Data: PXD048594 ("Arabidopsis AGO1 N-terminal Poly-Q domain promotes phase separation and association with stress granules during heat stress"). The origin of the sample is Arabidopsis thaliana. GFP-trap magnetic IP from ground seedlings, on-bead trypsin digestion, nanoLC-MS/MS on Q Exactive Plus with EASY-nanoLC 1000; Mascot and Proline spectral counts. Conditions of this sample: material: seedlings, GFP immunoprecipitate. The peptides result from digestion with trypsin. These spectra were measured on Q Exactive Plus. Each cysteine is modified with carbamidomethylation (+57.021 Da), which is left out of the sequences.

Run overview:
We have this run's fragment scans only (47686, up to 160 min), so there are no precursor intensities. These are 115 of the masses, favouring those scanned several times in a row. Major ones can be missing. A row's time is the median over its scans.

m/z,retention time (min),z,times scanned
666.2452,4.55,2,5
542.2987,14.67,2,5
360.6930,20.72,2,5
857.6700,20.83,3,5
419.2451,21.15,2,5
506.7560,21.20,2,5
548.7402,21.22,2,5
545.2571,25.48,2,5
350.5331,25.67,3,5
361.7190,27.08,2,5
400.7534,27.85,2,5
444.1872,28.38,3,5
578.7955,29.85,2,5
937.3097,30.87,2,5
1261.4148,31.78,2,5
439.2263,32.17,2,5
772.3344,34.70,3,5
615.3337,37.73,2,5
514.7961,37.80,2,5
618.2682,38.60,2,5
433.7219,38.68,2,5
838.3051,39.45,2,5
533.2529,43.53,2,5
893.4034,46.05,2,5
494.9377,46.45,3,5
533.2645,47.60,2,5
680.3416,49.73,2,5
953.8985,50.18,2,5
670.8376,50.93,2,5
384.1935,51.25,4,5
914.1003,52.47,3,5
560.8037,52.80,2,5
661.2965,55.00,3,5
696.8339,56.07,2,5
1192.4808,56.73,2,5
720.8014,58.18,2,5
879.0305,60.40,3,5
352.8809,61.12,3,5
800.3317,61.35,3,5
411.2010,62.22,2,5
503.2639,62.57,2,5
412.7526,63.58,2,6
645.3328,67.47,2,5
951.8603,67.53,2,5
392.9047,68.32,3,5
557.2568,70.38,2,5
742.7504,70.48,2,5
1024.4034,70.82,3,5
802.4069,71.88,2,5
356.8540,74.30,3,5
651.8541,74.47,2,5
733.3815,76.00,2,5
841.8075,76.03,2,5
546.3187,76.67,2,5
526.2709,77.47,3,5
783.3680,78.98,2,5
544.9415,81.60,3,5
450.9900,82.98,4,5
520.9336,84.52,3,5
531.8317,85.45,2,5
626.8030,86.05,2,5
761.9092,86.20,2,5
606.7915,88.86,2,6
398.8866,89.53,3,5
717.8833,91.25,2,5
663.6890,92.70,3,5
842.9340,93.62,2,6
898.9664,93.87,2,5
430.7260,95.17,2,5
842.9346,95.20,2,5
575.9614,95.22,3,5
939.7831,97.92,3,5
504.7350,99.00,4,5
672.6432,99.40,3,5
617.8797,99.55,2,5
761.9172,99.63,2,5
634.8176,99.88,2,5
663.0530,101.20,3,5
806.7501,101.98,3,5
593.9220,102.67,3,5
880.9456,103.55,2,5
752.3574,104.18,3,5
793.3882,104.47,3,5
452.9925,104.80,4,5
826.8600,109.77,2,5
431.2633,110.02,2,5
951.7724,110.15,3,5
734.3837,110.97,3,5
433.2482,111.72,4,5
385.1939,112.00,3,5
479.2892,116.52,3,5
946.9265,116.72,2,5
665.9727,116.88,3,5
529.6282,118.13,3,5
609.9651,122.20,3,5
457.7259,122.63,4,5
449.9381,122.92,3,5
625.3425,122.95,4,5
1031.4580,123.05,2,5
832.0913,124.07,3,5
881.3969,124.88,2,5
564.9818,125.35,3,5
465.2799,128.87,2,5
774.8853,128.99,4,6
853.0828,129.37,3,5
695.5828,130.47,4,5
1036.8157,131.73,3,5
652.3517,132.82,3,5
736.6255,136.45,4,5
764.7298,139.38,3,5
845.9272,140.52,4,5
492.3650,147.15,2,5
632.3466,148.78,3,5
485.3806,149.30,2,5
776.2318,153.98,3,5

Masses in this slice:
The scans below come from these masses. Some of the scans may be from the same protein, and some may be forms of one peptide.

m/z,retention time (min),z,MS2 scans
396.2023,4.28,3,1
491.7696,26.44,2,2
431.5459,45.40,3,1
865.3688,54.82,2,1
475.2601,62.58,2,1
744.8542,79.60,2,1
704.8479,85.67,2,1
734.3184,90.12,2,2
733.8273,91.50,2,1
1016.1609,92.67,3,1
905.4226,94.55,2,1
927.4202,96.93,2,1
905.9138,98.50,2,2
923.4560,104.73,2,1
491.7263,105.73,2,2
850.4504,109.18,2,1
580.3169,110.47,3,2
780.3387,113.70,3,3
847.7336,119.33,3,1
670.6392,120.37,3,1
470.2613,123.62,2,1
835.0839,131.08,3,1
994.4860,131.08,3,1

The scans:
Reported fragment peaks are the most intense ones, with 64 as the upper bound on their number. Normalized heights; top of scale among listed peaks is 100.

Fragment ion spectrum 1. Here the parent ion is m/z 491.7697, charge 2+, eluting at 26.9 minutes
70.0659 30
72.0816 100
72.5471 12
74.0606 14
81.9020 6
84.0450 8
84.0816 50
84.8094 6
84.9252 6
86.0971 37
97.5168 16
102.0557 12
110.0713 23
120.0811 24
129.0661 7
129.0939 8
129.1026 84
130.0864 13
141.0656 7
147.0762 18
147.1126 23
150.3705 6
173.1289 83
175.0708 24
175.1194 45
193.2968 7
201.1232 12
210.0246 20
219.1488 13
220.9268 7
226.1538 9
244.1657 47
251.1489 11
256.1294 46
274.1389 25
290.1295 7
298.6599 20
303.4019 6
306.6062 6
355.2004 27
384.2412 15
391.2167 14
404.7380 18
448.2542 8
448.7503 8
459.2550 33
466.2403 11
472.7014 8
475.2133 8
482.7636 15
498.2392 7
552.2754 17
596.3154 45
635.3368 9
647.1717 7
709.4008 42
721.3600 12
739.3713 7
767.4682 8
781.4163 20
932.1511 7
Match: SSVLHSQPK (firm, 99%)
Ions assigned:
Imm-P	70.07
Imm-V	72.08
Imm-Q-NH3	84.05
Imm-K-NH3	84.08
Imm-L/I	86.10
Imm-H	110.07
y1-H2O+	129.10
y1-NH3+	130.09
a2+	147.08
y1+	147.11
b2+	175.07
y2-H2O+	226.15
y2+	244.17
internal-LH	251.15
b3-H2O+	256.13
b3+	274.14
y5++	298.66
y6++	355.20
y7++	404.74
y8++	448.25
y4+	459.26
internal-LHSQ	466.24
precursor-H2O++	482.76
y5+	596.32
y6+	709.40
b7-H2O+	721.36
b7+	739.37

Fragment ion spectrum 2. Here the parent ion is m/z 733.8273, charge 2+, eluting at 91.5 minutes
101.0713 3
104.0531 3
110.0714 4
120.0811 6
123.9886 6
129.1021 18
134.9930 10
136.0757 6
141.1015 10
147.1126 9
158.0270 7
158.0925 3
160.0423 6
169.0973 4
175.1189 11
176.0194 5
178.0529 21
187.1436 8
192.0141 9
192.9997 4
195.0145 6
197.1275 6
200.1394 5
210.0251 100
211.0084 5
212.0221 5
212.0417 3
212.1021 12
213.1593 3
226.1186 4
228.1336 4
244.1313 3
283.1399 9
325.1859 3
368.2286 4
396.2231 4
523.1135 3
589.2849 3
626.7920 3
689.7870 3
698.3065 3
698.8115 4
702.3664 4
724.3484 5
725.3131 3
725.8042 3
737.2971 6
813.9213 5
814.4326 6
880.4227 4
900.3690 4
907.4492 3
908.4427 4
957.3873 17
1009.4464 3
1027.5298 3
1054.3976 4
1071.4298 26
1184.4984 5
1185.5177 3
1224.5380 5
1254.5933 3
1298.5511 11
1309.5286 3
Match: APNLNGYCESWR (firm, 99%)
Ions assigned:
Imm-Y	136.08
a2+	141.10
y1-NH3+	158.09
b2+	169.10
y1+	175.12
b3+	283.14
internal-PNL	325.19
a4+	368.23
b4+	396.22
y11-NH3++	689.79
y11++	698.31
y11++ isotope	698.81
precursor-NH3++	725.31
y5+	737.30
y6+	900.37
y7+	957.39
y8-NH3+	1054.40
y8+	1071.43
y9+	1184.50
y10+	1298.55

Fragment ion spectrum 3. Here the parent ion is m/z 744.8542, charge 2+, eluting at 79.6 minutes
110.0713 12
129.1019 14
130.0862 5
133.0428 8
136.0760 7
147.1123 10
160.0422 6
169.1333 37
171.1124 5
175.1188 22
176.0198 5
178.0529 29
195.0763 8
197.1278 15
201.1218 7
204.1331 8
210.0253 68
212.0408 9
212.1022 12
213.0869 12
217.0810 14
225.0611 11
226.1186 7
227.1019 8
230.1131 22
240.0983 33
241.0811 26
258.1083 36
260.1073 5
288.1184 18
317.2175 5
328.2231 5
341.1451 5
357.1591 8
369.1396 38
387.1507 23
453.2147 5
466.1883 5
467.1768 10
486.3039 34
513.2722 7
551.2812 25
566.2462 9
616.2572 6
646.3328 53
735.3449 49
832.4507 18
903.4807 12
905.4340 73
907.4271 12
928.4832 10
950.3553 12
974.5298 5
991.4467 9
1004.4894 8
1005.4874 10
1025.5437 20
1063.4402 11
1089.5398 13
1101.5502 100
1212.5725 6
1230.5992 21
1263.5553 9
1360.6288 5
Match: unassigned

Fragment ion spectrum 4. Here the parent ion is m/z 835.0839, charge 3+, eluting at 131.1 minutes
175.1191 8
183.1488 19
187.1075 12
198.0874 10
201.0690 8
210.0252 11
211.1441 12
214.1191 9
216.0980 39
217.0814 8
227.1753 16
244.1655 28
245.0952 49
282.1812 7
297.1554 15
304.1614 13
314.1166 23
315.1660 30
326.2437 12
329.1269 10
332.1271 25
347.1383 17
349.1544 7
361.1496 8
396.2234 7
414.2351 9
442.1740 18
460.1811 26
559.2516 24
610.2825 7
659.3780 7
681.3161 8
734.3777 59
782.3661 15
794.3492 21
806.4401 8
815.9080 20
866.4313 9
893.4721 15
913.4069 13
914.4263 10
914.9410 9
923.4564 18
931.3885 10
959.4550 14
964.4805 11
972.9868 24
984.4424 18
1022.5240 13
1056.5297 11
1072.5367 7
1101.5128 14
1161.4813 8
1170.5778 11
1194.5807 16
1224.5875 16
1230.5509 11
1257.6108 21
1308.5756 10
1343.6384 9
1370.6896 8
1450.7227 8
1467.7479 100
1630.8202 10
Match: [Acetyl]-AMSQVVNTYPLSNYSFGTKEPK (good, 90%)
Ions assigned:
internal-PL-CO	183.15
y3++	187.11
internal-SQ-H2O	198.09
internal-PL	211.14
internal-VN	214.12
internal-SQ	216.10
y2+	244.17
b2+	245.10
internal-SQV-H2O	297.16
b3-H2O+	314.12
internal-SQV	315.17
internal-MSQ-H2O	329.13
b3+	332.13
internal-MSQ	347.14
internal-SQVV	414.24
b4-H2O+	442.17
b4+	460.18
b5+	559.25
y6+	659.38
y13++	734.38
y7+	806.44
y14++	815.91
y15++	866.43
y8+	893.47
y16-NH3++	914.94
y16++	923.46
y17-NH3++	964.48
y17++	972.99
y18++	1022.52
y9+	1056.53
y10+	1170.58
y11+	1257.61
y12+	1370.69
y13-NH3+	1450.72
y13+	1467.75
y14+	1630.82

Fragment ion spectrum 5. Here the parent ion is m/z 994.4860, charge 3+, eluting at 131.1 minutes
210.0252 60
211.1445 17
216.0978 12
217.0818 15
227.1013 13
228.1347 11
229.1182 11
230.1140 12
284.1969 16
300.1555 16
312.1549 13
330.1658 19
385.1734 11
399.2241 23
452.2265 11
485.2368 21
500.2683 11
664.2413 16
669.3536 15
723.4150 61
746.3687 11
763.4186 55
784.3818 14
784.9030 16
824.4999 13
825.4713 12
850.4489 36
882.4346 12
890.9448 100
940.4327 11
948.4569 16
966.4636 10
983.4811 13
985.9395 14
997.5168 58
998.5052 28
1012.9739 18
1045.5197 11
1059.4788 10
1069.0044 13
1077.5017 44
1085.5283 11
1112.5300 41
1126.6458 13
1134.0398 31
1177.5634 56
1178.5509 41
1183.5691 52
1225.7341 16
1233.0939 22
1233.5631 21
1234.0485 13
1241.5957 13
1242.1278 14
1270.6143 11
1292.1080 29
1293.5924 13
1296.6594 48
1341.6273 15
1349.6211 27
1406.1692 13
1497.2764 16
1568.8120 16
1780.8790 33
Match: VALDTQSLEEDPDSGKLADFSPLTNYR (firm, 99%)
Ions assigned:
internal-PL	211.14
internal-QS	216.10
internal-DT	217.08
internal-LD	229.12
internal-TQ	230.11
b3+	284.20
internal-ALD	300.16
internal-LDT-H2O	312.15
internal-LDT	330.17
b4+	399.22
y3+	452.23
internal-PDSGK	485.24
b5+	500.27
y6-NH3+	746.37
y6+	763.42
y14++	784.90
y7+	850.45
y16-NH3++	882.43
y16++	890.94
y17++	948.46
y8+	997.52
y18++	1012.97
y19-NH3++	1069.00
y19++	1077.50
y9+	1112.53
y20++	1134.04
y21++	1177.56
y10+	1183.57
y22-NH3++	1233.09
y22++	1241.60
y23++	1292.11
y11+	1296.66
y24++	1349.62
y25++	1406.17
y14+	1568.81
y16+	1780.88

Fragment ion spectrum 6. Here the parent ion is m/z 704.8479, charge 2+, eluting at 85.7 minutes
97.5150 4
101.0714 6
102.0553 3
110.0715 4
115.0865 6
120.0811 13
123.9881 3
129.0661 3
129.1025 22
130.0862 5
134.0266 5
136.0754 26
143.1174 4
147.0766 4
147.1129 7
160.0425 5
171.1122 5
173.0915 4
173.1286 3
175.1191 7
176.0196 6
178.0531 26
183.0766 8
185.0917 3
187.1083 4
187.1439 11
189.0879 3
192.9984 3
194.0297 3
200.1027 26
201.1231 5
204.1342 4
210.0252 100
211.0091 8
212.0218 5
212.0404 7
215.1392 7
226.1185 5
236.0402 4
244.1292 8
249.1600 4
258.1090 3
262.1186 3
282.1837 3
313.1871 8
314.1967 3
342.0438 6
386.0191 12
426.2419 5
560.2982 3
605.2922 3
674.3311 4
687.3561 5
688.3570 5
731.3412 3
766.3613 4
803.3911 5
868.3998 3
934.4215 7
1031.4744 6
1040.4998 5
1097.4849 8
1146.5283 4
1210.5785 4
Match: unidentified

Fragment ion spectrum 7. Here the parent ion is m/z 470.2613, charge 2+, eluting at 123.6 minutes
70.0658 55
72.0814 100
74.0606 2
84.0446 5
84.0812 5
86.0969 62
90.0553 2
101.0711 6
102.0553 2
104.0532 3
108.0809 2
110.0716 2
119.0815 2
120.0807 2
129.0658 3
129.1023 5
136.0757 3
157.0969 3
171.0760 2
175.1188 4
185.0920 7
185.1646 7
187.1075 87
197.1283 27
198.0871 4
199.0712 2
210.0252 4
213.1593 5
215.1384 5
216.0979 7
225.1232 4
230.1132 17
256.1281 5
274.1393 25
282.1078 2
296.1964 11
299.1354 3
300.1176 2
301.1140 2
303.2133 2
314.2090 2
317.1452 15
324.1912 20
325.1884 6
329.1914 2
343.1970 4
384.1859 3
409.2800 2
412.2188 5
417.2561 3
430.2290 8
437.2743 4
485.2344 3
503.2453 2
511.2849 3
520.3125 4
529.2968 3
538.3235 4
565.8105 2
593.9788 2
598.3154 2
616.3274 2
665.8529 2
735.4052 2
Match: unidentified

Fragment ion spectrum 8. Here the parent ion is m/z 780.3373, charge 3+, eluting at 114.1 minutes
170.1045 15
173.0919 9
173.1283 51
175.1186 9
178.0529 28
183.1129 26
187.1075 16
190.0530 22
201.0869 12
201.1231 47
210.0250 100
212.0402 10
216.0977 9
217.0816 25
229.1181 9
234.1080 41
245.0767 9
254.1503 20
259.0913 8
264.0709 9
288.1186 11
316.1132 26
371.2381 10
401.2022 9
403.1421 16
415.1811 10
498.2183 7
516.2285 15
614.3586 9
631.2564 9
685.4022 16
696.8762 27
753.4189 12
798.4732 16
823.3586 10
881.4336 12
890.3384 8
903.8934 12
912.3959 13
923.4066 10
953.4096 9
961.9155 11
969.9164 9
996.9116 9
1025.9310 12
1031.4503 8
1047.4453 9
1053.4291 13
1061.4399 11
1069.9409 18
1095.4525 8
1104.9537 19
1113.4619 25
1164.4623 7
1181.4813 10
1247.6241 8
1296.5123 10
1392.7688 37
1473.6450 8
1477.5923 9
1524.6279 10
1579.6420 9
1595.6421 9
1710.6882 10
Match: ISAEDLDADLDKYHSGDMETN (firm, 99%)
Ions assigned:
internal-AE-CO	173.09
a2+	173.13
b2-H2O+	183.11
internal-AE	201.09
b2+	201.12
y2-H2O+	216.10
y2-NH3+	217.08
internal-DL	229.12
y2+	234.11
internal-ED	245.08
b3-H2O+	254.15
internal-SAE	288.12
internal-AED	316.11
b4+	401.20
internal-SAED	403.14
internal-DLDA	415.18
b5-H2O+	498.22
b5+	516.23
y8+	890.34
y16++	912.40
b17++	923.41
y17++	969.92
y19-NH3++	1061.44
y19++	1069.94
b20-NH3++	1095.45
y20-NH3++	1104.95
y20++	1113.46
y10-NH3+	1164.46
y10+	1181.48
y11+	1296.51
y13+	1524.63
y14+	1595.64
y15+	1710.69

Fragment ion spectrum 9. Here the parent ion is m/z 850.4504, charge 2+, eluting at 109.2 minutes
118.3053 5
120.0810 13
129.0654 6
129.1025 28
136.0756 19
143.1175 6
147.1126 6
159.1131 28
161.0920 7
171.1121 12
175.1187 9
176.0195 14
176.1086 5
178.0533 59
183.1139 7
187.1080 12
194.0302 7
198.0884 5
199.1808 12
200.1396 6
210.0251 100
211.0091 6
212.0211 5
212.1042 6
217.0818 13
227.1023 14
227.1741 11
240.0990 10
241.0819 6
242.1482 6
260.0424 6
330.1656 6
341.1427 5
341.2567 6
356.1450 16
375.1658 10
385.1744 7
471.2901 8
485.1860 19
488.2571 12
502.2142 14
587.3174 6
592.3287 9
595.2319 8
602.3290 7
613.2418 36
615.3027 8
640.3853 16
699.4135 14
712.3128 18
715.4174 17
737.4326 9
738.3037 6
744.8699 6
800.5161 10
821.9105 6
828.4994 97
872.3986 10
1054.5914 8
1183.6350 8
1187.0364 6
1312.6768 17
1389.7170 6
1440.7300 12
Match: KLVCTLLPEEEQVAA (firm, 99%)
Ions assigned:
y2+	161.09
y3-H2O+	242.15
b3+	341.26
internal-PEE	356.15
internal-CTL	375.17
internal-PEEE	485.19
b10++	592.33
b5+	602.33
internal-PEEEQ	613.24
internal-PEEEQV	712.31
b6+	715.42
b7+	828.50
y8+	872.40
b9+	1054.59
b10+	1183.64
b11+	1312.68
b12+	1440.73

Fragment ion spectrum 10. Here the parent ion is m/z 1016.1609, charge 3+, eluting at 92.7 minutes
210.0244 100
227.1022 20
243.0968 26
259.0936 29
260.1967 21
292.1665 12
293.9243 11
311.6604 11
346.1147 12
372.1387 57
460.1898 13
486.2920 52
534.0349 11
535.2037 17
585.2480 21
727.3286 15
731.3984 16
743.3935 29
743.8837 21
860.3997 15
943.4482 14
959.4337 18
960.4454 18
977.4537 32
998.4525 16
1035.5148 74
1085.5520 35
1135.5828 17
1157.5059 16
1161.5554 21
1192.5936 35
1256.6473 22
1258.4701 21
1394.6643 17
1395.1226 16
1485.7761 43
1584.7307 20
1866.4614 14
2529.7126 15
Match: [Acetyl]-AEEYKNTVPEQETPKVATEESSAPEIK (good, 90%)
Ions assigned:
internal-PE	227.10
b2+	243.10
internal-EE	259.09
y2+	260.20
internal-YK	292.17
b3+	372.14
y4+	486.29
b4+	535.20
internal-PEQET	585.25
y7+	731.40
y14++	743.39
b16++	943.45
b8-H2O+	959.43
b8-H2O+ isotope	960.45
b8+	977.45
y19++	1035.51
y21++	1135.58
y11+	1161.56
y22++	1192.59
y23++	1256.65
y14+	1485.78

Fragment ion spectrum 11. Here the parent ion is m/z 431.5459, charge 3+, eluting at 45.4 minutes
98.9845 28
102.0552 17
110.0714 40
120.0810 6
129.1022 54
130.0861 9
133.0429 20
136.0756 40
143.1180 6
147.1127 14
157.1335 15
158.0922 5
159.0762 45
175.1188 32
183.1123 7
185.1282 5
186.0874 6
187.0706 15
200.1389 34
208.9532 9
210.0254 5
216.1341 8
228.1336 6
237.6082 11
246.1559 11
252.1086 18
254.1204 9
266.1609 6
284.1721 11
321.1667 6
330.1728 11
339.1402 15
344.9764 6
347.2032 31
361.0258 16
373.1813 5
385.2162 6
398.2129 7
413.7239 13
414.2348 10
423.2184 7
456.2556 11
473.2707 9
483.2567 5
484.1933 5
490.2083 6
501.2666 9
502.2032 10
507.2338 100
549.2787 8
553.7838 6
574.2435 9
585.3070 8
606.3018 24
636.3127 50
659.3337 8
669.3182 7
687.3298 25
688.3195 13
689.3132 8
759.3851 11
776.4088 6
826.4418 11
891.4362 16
Match: DASKDGLVCTAR (firm, 99%)
Ions assigned:
Imm-C(cam)	133.04
y1-NH3+	158.09
a2+	159.08
y1+	175.12
b2+	187.07
y2+	246.16
y4++	254.12
y3-NH3+	330.17
y3+	347.20
internal-KDGL	414.23
y4-NH3+	490.21
y9-H2O++	501.27
y4+	507.23
y10++	553.78
b6+	574.24
y5+	606.30
a7+	659.33
b7-H2O+	669.32
b7+	687.33
y7-NH3+	759.39
y7+	776.41
y8+	891.44

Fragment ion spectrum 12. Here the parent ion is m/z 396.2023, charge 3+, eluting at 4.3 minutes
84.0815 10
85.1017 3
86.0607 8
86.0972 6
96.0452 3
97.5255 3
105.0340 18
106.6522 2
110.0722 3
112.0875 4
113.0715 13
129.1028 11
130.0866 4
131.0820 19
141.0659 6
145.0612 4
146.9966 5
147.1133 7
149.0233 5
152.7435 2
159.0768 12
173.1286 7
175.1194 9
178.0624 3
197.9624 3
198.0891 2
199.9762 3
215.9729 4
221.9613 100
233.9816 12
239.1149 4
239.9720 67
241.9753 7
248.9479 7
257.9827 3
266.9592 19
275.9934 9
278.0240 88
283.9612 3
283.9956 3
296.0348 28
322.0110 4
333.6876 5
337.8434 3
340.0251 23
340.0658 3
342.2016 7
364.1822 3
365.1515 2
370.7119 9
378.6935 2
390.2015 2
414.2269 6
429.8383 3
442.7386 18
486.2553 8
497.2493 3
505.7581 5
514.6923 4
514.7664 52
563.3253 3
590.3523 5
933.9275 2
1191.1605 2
Match: GTGSGSGPGPTRR (firm, 99%)
Ions assigned:
Imm-R-NH3	112.09
a2+	131.08
b2-H2O+	141.07
b2+	159.08
y1+	175.12
b3-H2O+	198.09
y6-NH3++	333.69
y6++	342.20
y7++	370.71
precursor-H2O+++	390.20
y8++	414.23
y9++	442.74
y10++	486.26
y11-H2O++	505.76
y11++	514.77

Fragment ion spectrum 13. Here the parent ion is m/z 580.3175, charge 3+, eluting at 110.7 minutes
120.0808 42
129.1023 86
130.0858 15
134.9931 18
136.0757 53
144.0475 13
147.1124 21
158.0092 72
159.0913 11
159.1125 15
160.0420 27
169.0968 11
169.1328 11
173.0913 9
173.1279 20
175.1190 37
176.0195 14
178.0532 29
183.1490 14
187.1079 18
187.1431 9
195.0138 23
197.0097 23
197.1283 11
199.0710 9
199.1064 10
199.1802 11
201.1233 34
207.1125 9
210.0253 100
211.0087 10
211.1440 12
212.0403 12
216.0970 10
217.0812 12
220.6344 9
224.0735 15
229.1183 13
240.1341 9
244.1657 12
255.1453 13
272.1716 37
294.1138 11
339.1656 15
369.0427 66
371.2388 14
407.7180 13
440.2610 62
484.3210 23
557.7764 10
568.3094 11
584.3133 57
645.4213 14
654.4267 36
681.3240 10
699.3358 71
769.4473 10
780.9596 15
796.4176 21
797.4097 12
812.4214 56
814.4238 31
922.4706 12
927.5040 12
Match: DLKLENTLLDGSPAPR (firm, 99%)
Ions assigned:
y1+	175.12
a2+	201.12
y4++	220.63
b2+	229.12
y2-NH3+	255.15
y2+	272.17
b7++	407.72
y4+	440.26
y6+	584.31
y7-H2O+	681.32
y7+	699.34
b7-H2O+	796.42
b7-NH3+	797.41
y8+	812.42
b7+	814.42
b8+	927.50

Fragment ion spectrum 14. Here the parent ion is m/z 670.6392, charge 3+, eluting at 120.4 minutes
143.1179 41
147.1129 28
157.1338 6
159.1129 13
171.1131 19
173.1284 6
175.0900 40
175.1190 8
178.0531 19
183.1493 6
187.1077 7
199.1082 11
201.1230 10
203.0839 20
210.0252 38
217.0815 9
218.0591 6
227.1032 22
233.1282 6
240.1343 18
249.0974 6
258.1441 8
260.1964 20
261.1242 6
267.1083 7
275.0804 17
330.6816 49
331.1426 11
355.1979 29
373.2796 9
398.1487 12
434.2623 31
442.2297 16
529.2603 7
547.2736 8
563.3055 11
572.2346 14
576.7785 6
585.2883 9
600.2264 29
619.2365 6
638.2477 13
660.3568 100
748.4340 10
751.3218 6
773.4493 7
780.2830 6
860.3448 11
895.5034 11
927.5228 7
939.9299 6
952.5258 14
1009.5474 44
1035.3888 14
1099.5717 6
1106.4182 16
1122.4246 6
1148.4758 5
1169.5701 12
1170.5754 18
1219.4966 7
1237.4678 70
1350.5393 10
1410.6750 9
Match: MAMEHPYFDDLPEKSSL (firm, 99%)
Ions assigned:
a2+	175.09
y2-H2O+	201.12
b2+	203.08
y6++	330.68
internal-PEK	355.20
internal-MEH	398.15
y4+	434.26
internal-PEKS	442.23
internal-PEKSS	529.26
y5+	563.31
a5+	572.23
b5+	600.23
b10++	619.24
internal-PYFDD	638.25
y6+	660.36
y7+	773.45
b7+	860.34
y16++	939.93
b9+	1122.42
b10+	1237.47
b11+	1350.54
y12+	1410.68
Probably co-isolated: GLCGGFNNFIIK, 2+, precursor 670.35. Ions: y1+ 147.11, b2+ 171.11, y2+ 260.20, b3+ 331.14, y3+ 373.28, y6+ 748.43, y7+ 895.50, y8+ 952.53, y9+ 1009.55, y10+ 1169.57

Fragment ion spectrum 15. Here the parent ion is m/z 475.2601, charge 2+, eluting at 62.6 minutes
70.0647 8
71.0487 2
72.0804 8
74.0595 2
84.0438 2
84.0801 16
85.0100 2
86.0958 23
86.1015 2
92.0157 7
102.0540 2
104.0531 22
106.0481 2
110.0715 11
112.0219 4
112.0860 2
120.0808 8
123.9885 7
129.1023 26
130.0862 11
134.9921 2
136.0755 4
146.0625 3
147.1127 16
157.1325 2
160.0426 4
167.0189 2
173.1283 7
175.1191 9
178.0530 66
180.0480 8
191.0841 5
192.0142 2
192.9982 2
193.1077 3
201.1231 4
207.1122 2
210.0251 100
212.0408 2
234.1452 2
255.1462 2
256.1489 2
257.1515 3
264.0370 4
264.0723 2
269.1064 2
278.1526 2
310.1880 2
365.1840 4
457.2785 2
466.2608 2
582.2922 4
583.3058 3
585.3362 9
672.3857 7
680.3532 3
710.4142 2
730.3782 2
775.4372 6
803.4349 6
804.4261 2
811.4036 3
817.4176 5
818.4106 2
Match: SIRLDSMK (firm, 98%)
Ions assigned:
Imm-K-NH3	84.08
Imm-L/I	86.10
Imm-M	104.05
Imm-R-NH3	112.09
y1-H2O+	129.10
y1-NH3+	130.09
y1+	147.11
a2+	173.13
b2+	201.12
y2+	278.15
y3+	365.18
b5+	585.34

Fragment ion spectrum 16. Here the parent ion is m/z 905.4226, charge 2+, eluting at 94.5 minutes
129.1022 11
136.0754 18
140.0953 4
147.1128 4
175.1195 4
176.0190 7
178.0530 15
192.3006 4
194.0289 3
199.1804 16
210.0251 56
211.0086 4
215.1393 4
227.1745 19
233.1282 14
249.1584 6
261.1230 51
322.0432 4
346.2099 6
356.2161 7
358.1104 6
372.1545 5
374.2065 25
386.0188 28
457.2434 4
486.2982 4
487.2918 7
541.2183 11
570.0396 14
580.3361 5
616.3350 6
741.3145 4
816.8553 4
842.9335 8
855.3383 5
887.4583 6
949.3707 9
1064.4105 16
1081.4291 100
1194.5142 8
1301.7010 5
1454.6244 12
Match: LLEPYIPEDNNGQGHN (good, 90%)
Ions assigned:
Imm-Y	136.08
a2+	199.18
b2+	227.17
b3+	356.22
internal-PYI	374.21
y10++	541.22
b5+	616.34
y8+	855.34
y10-NH3+	1064.41
y10+	1081.43
y11+	1194.51
y13+	1454.62

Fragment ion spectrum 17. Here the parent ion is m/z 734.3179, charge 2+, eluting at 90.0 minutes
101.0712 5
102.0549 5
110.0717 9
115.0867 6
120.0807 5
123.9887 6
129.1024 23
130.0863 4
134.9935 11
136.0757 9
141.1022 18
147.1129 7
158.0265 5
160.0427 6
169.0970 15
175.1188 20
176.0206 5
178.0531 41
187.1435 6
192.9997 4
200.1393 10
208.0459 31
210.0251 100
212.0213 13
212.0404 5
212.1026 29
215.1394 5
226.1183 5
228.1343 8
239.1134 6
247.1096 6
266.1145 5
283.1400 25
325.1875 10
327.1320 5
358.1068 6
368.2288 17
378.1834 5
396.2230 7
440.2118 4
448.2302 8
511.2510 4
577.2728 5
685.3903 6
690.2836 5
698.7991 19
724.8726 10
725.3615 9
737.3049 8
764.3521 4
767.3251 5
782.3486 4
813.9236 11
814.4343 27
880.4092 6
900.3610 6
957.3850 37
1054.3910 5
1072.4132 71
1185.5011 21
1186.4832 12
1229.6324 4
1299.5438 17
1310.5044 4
Against scan 2, the neutral mass is about 0.98 Da heavier. Shared peaks include scan 2's b2+, b3+, b4+, y1+, y5+, y6+ and y7+. Shifted by that mass, divided by the ion's charge: that scan's y8+ to 1072.41, y9+ to 1185.50, y10+ to 1299.54, y11++ to 698.80.
Match: APNLN[Deamidated]GYCESWR (firm, 99%)
Ions assigned:
Imm-E	102.05
Imm-Y	136.08
a2+	141.10
b2+	169.10
y1+	175.12
b3-NH3+	266.11
b3+	283.14
internal-PNL	325.19
a4+	368.23
b4+	396.22
internal-PNLN[Deamidated]	440.21
y3+	448.23
b5+	511.25
y4+	577.27
y11-NH3++	690.28
y11++	698.80
y5+	737.30
y6+	900.36
y7+	957.39
y8+	1072.41
y9+	1185.50
y10+	1299.54

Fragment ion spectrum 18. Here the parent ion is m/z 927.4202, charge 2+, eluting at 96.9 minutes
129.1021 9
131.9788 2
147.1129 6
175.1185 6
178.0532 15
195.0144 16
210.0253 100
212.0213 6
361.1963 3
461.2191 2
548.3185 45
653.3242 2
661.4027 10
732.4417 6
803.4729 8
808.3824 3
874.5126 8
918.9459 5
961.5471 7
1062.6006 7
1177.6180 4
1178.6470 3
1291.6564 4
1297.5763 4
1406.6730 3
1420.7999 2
Match: MSDNDNDTSAAAIPYIR (firm, 99%)
Ions assigned:
y1+	175.12
y4+	548.32
y5+	661.40
y6+	732.44
y7+	803.47
y8+	874.51
y9+	961.55
y10+	1062.60
y11+	1177.62
y12+	1291.66
y13+	1406.67

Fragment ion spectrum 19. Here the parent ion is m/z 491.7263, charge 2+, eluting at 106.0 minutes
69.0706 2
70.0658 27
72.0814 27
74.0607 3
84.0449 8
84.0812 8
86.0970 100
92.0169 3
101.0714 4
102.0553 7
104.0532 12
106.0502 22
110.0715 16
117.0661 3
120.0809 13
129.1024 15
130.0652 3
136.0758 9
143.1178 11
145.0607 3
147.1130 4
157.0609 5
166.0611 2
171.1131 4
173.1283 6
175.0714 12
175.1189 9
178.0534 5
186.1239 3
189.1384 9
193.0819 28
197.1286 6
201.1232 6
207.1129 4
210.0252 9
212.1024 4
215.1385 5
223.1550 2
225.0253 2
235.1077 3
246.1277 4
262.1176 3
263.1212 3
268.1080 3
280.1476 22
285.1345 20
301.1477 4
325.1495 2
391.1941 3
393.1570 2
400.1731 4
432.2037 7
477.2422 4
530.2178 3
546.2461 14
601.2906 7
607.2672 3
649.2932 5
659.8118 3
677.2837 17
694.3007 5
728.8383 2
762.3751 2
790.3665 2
Match: FHFNMISS (firm, 99%)
Ions assigned:
Imm-L/I	86.10
Imm-M	104.05
y1+	106.05
Imm-H	110.07
Imm-F	120.08
internal-IS-CO	173.13
y2-H2O+	175.07
y2+	193.08
internal-IS	201.12
internal-FN	262.12
b2+	285.13
internal-FNM	393.16
b3+	432.20
internal-HFNM	530.22
b4+	546.25
a5+	649.29
b5+	677.28
a6+	762.38
b6+	790.37

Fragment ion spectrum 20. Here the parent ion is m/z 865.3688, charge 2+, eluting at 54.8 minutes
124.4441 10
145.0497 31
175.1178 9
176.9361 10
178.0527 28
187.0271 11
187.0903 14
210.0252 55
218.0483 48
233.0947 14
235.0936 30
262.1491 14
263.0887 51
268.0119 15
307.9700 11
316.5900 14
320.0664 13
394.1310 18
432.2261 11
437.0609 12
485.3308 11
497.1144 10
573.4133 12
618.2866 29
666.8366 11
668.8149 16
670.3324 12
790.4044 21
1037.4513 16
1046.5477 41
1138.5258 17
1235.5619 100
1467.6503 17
Match: MMMTPTTNQSNSSGSR (good, 90%)
Ions assigned:
y1+	175.12
internal-MT	233.09
a2+	235.09
y2+	262.15
b2+	263.09
b3+	394.13
y12++	618.29
y13++	668.81
y10+	1037.45
y11+	1138.53
y12+	1235.56
y14+	1467.65

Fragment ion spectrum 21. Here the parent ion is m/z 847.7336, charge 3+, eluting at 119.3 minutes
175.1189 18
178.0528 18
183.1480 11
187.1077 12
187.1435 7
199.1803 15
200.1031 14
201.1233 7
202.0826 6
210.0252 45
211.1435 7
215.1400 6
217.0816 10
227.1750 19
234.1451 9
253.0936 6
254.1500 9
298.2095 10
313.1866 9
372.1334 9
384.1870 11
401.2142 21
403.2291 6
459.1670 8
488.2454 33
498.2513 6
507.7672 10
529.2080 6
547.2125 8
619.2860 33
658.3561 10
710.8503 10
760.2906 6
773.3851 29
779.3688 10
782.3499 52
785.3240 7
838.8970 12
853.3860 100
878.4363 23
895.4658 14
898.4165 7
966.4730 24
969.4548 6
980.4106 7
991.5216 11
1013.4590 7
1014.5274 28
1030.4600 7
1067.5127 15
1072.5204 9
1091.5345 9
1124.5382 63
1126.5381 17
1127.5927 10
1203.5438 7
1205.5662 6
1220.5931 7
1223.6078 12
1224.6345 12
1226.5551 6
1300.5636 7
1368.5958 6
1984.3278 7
Match: ILAQTMDPCNSSVGTIAYMSPER (firm, 99%)
Ions assigned:
y1+	175.12
internal-SV	187.11
internal-TI-CO	187.14
a2+	199.18
internal-AQ	200.10
internal-NS	202.08
internal-TI	215.14
b2+	227.18
b3+	298.21
internal-LAQ	313.19
internal-PCN	372.13
y3-NH3+	384.19
y3+	401.21
internal-PCNS	459.17
y4+	488.25
y5+	619.29
b6+	658.36
b7+	773.39
y6+	782.35
y7+	853.39
y8+	966.47
b9+	1030.46
y9+	1067.51
y10+	1124.54
y11+	1223.61
b12-H2O+	1300.56

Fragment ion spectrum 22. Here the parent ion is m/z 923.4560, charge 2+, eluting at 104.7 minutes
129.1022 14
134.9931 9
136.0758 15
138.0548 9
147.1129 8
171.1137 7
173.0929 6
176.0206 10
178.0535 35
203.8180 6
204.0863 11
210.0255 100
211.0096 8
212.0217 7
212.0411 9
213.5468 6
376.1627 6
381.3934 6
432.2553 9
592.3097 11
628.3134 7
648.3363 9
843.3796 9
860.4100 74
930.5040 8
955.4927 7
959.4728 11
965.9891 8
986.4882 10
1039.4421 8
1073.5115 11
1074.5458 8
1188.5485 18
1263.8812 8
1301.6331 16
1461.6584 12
Match: VALTCLDNVPDTDGSIR (firm, 99%)
Ions assigned:
b2+	171.11
y4+	432.26
y6+	648.34
y8-NH3+	843.38
y8+	860.41
y9+	959.47
b9+	986.49
y10+	1073.51
y11+	1188.55
y12+	1301.63
y13+	1461.66

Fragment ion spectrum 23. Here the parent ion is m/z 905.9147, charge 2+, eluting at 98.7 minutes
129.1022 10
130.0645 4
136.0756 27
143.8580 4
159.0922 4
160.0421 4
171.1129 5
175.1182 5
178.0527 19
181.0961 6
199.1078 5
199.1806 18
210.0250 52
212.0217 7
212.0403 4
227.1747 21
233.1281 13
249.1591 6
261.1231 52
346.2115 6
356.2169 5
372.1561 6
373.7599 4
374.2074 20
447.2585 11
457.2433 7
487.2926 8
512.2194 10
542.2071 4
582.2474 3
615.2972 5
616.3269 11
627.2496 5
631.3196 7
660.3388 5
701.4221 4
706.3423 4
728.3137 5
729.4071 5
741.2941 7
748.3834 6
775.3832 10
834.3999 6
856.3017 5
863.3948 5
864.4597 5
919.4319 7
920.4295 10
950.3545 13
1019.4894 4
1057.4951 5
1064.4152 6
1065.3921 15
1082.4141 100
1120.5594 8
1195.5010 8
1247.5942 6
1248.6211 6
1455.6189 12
Relative to scan 16, this peptide measures about 0.98 Da heavier. Recurring here: scan 16's b2+, b3+ and b5+. Moved by the same mass: that scan's y10+ to 1082.41, y11+ to 1195.50, y13+ to 1455.62.
Match: LLEPYIPEDNN[Deamidated]GQGHN (firm, 98%)
Ions assigned:
Imm-Y	136.08
a2+	199.18
b2+	227.17
internal-PY-CO	233.13
internal-PY	261.12
b3+	356.22
internal-PYI	374.21
y5+	512.22
b5+	616.33
y6+	627.25
a6+	701.42
y13++	728.31
b6+	729.41
y7+	741.29
y8+	856.30
y10-H2O+	1064.42
y10-NH3+	1065.39
y10+	1082.41
y11+	1195.50
y13+	1455.62

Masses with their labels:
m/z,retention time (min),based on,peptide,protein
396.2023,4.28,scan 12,GTGSGSGPGPTRR,ALY1
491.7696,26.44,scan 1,SSVLHSQPK,SRK2E (or a close relative)
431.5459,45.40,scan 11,DASKDGLVCTAR,DIM
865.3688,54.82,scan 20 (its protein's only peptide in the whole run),MMMTPTTNQSNSSGSR,CRK3 (rests on one peptide)
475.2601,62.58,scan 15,SIRLDSMK,GLDP1 (or a close relative)
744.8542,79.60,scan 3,no label,-
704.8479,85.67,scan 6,no label,-
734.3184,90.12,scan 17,APNLN[Deamidated]GYCESWR,Cellulose synthase (A0A7G2FHE6)
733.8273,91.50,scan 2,APNLNGYCESWR,Cellulose synthase (A0A7G2FHE6)
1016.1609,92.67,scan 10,[Acetyl]-AEEYKNTVPEQETPKVATEESSAPEIK,ERD10
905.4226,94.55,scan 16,LLEPYIPEDNNGQGHN,URT1
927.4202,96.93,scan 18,MSDNDNDTSAAAIPYIR,CER2
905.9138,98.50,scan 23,LLEPYIPEDNN[Deamidated]GQGHN,URT1
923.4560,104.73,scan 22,VALTCLDNVPDTDGSIR,NUP93A
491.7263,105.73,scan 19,FHFNMISS,CFIS2
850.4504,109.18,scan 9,KLVCTLLPEEEQVAA,GLDP1
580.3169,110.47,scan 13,DLKLENTLLDGSPAPR,SRK2E (or a close relative)
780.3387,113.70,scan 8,ISAEDLDADLDKYHSGDMETN,ALY1
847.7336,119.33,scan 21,ILAQTMDPCNSSVGTIAYMSPER,MKK4 (or a close relative)
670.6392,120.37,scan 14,MAMEHPYFDDLPEKSSL,CDKB2-1
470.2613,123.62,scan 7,no label,-
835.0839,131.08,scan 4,[Acetyl]-AMSQVVNTYPLSNYSFGTKEPK,CFIS2
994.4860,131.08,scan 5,VALDTQSLEEDPDSGKLADFSPLTNYR,TPP2

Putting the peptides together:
- Scans 1 and 13: 2 peptides of Serine/threonine-protein kinase SRK2E (SRK2E, Q940H6). These scans cover residues 140-155 and 166-174 of its 362 residues. Each could also come from a close relative.
- Scans 4 and 19: 2 peptides of Pre-mRNA cleavage factor Im 25 kDa subunit 2 (CFIS2, Q8GXS3). These scans cover residues 2-23 and 193-200 of its 200 residues.
- Scans 8 and 12: 2 peptides of THO complex subunit 4A (ALY1, Q8L773). These scans cover residues 28-40 and 224-244 of its 244 residues.
- Scans 9 and 15: 2 peptides of Glycine dehydrogenase (decarboxylating) 1, mitochondrial (GLDP1, Q94B78). These scans cover residues 114-121 and 1019-1033 of its 1037 residues. 1 of the peptides could also come from a close relative.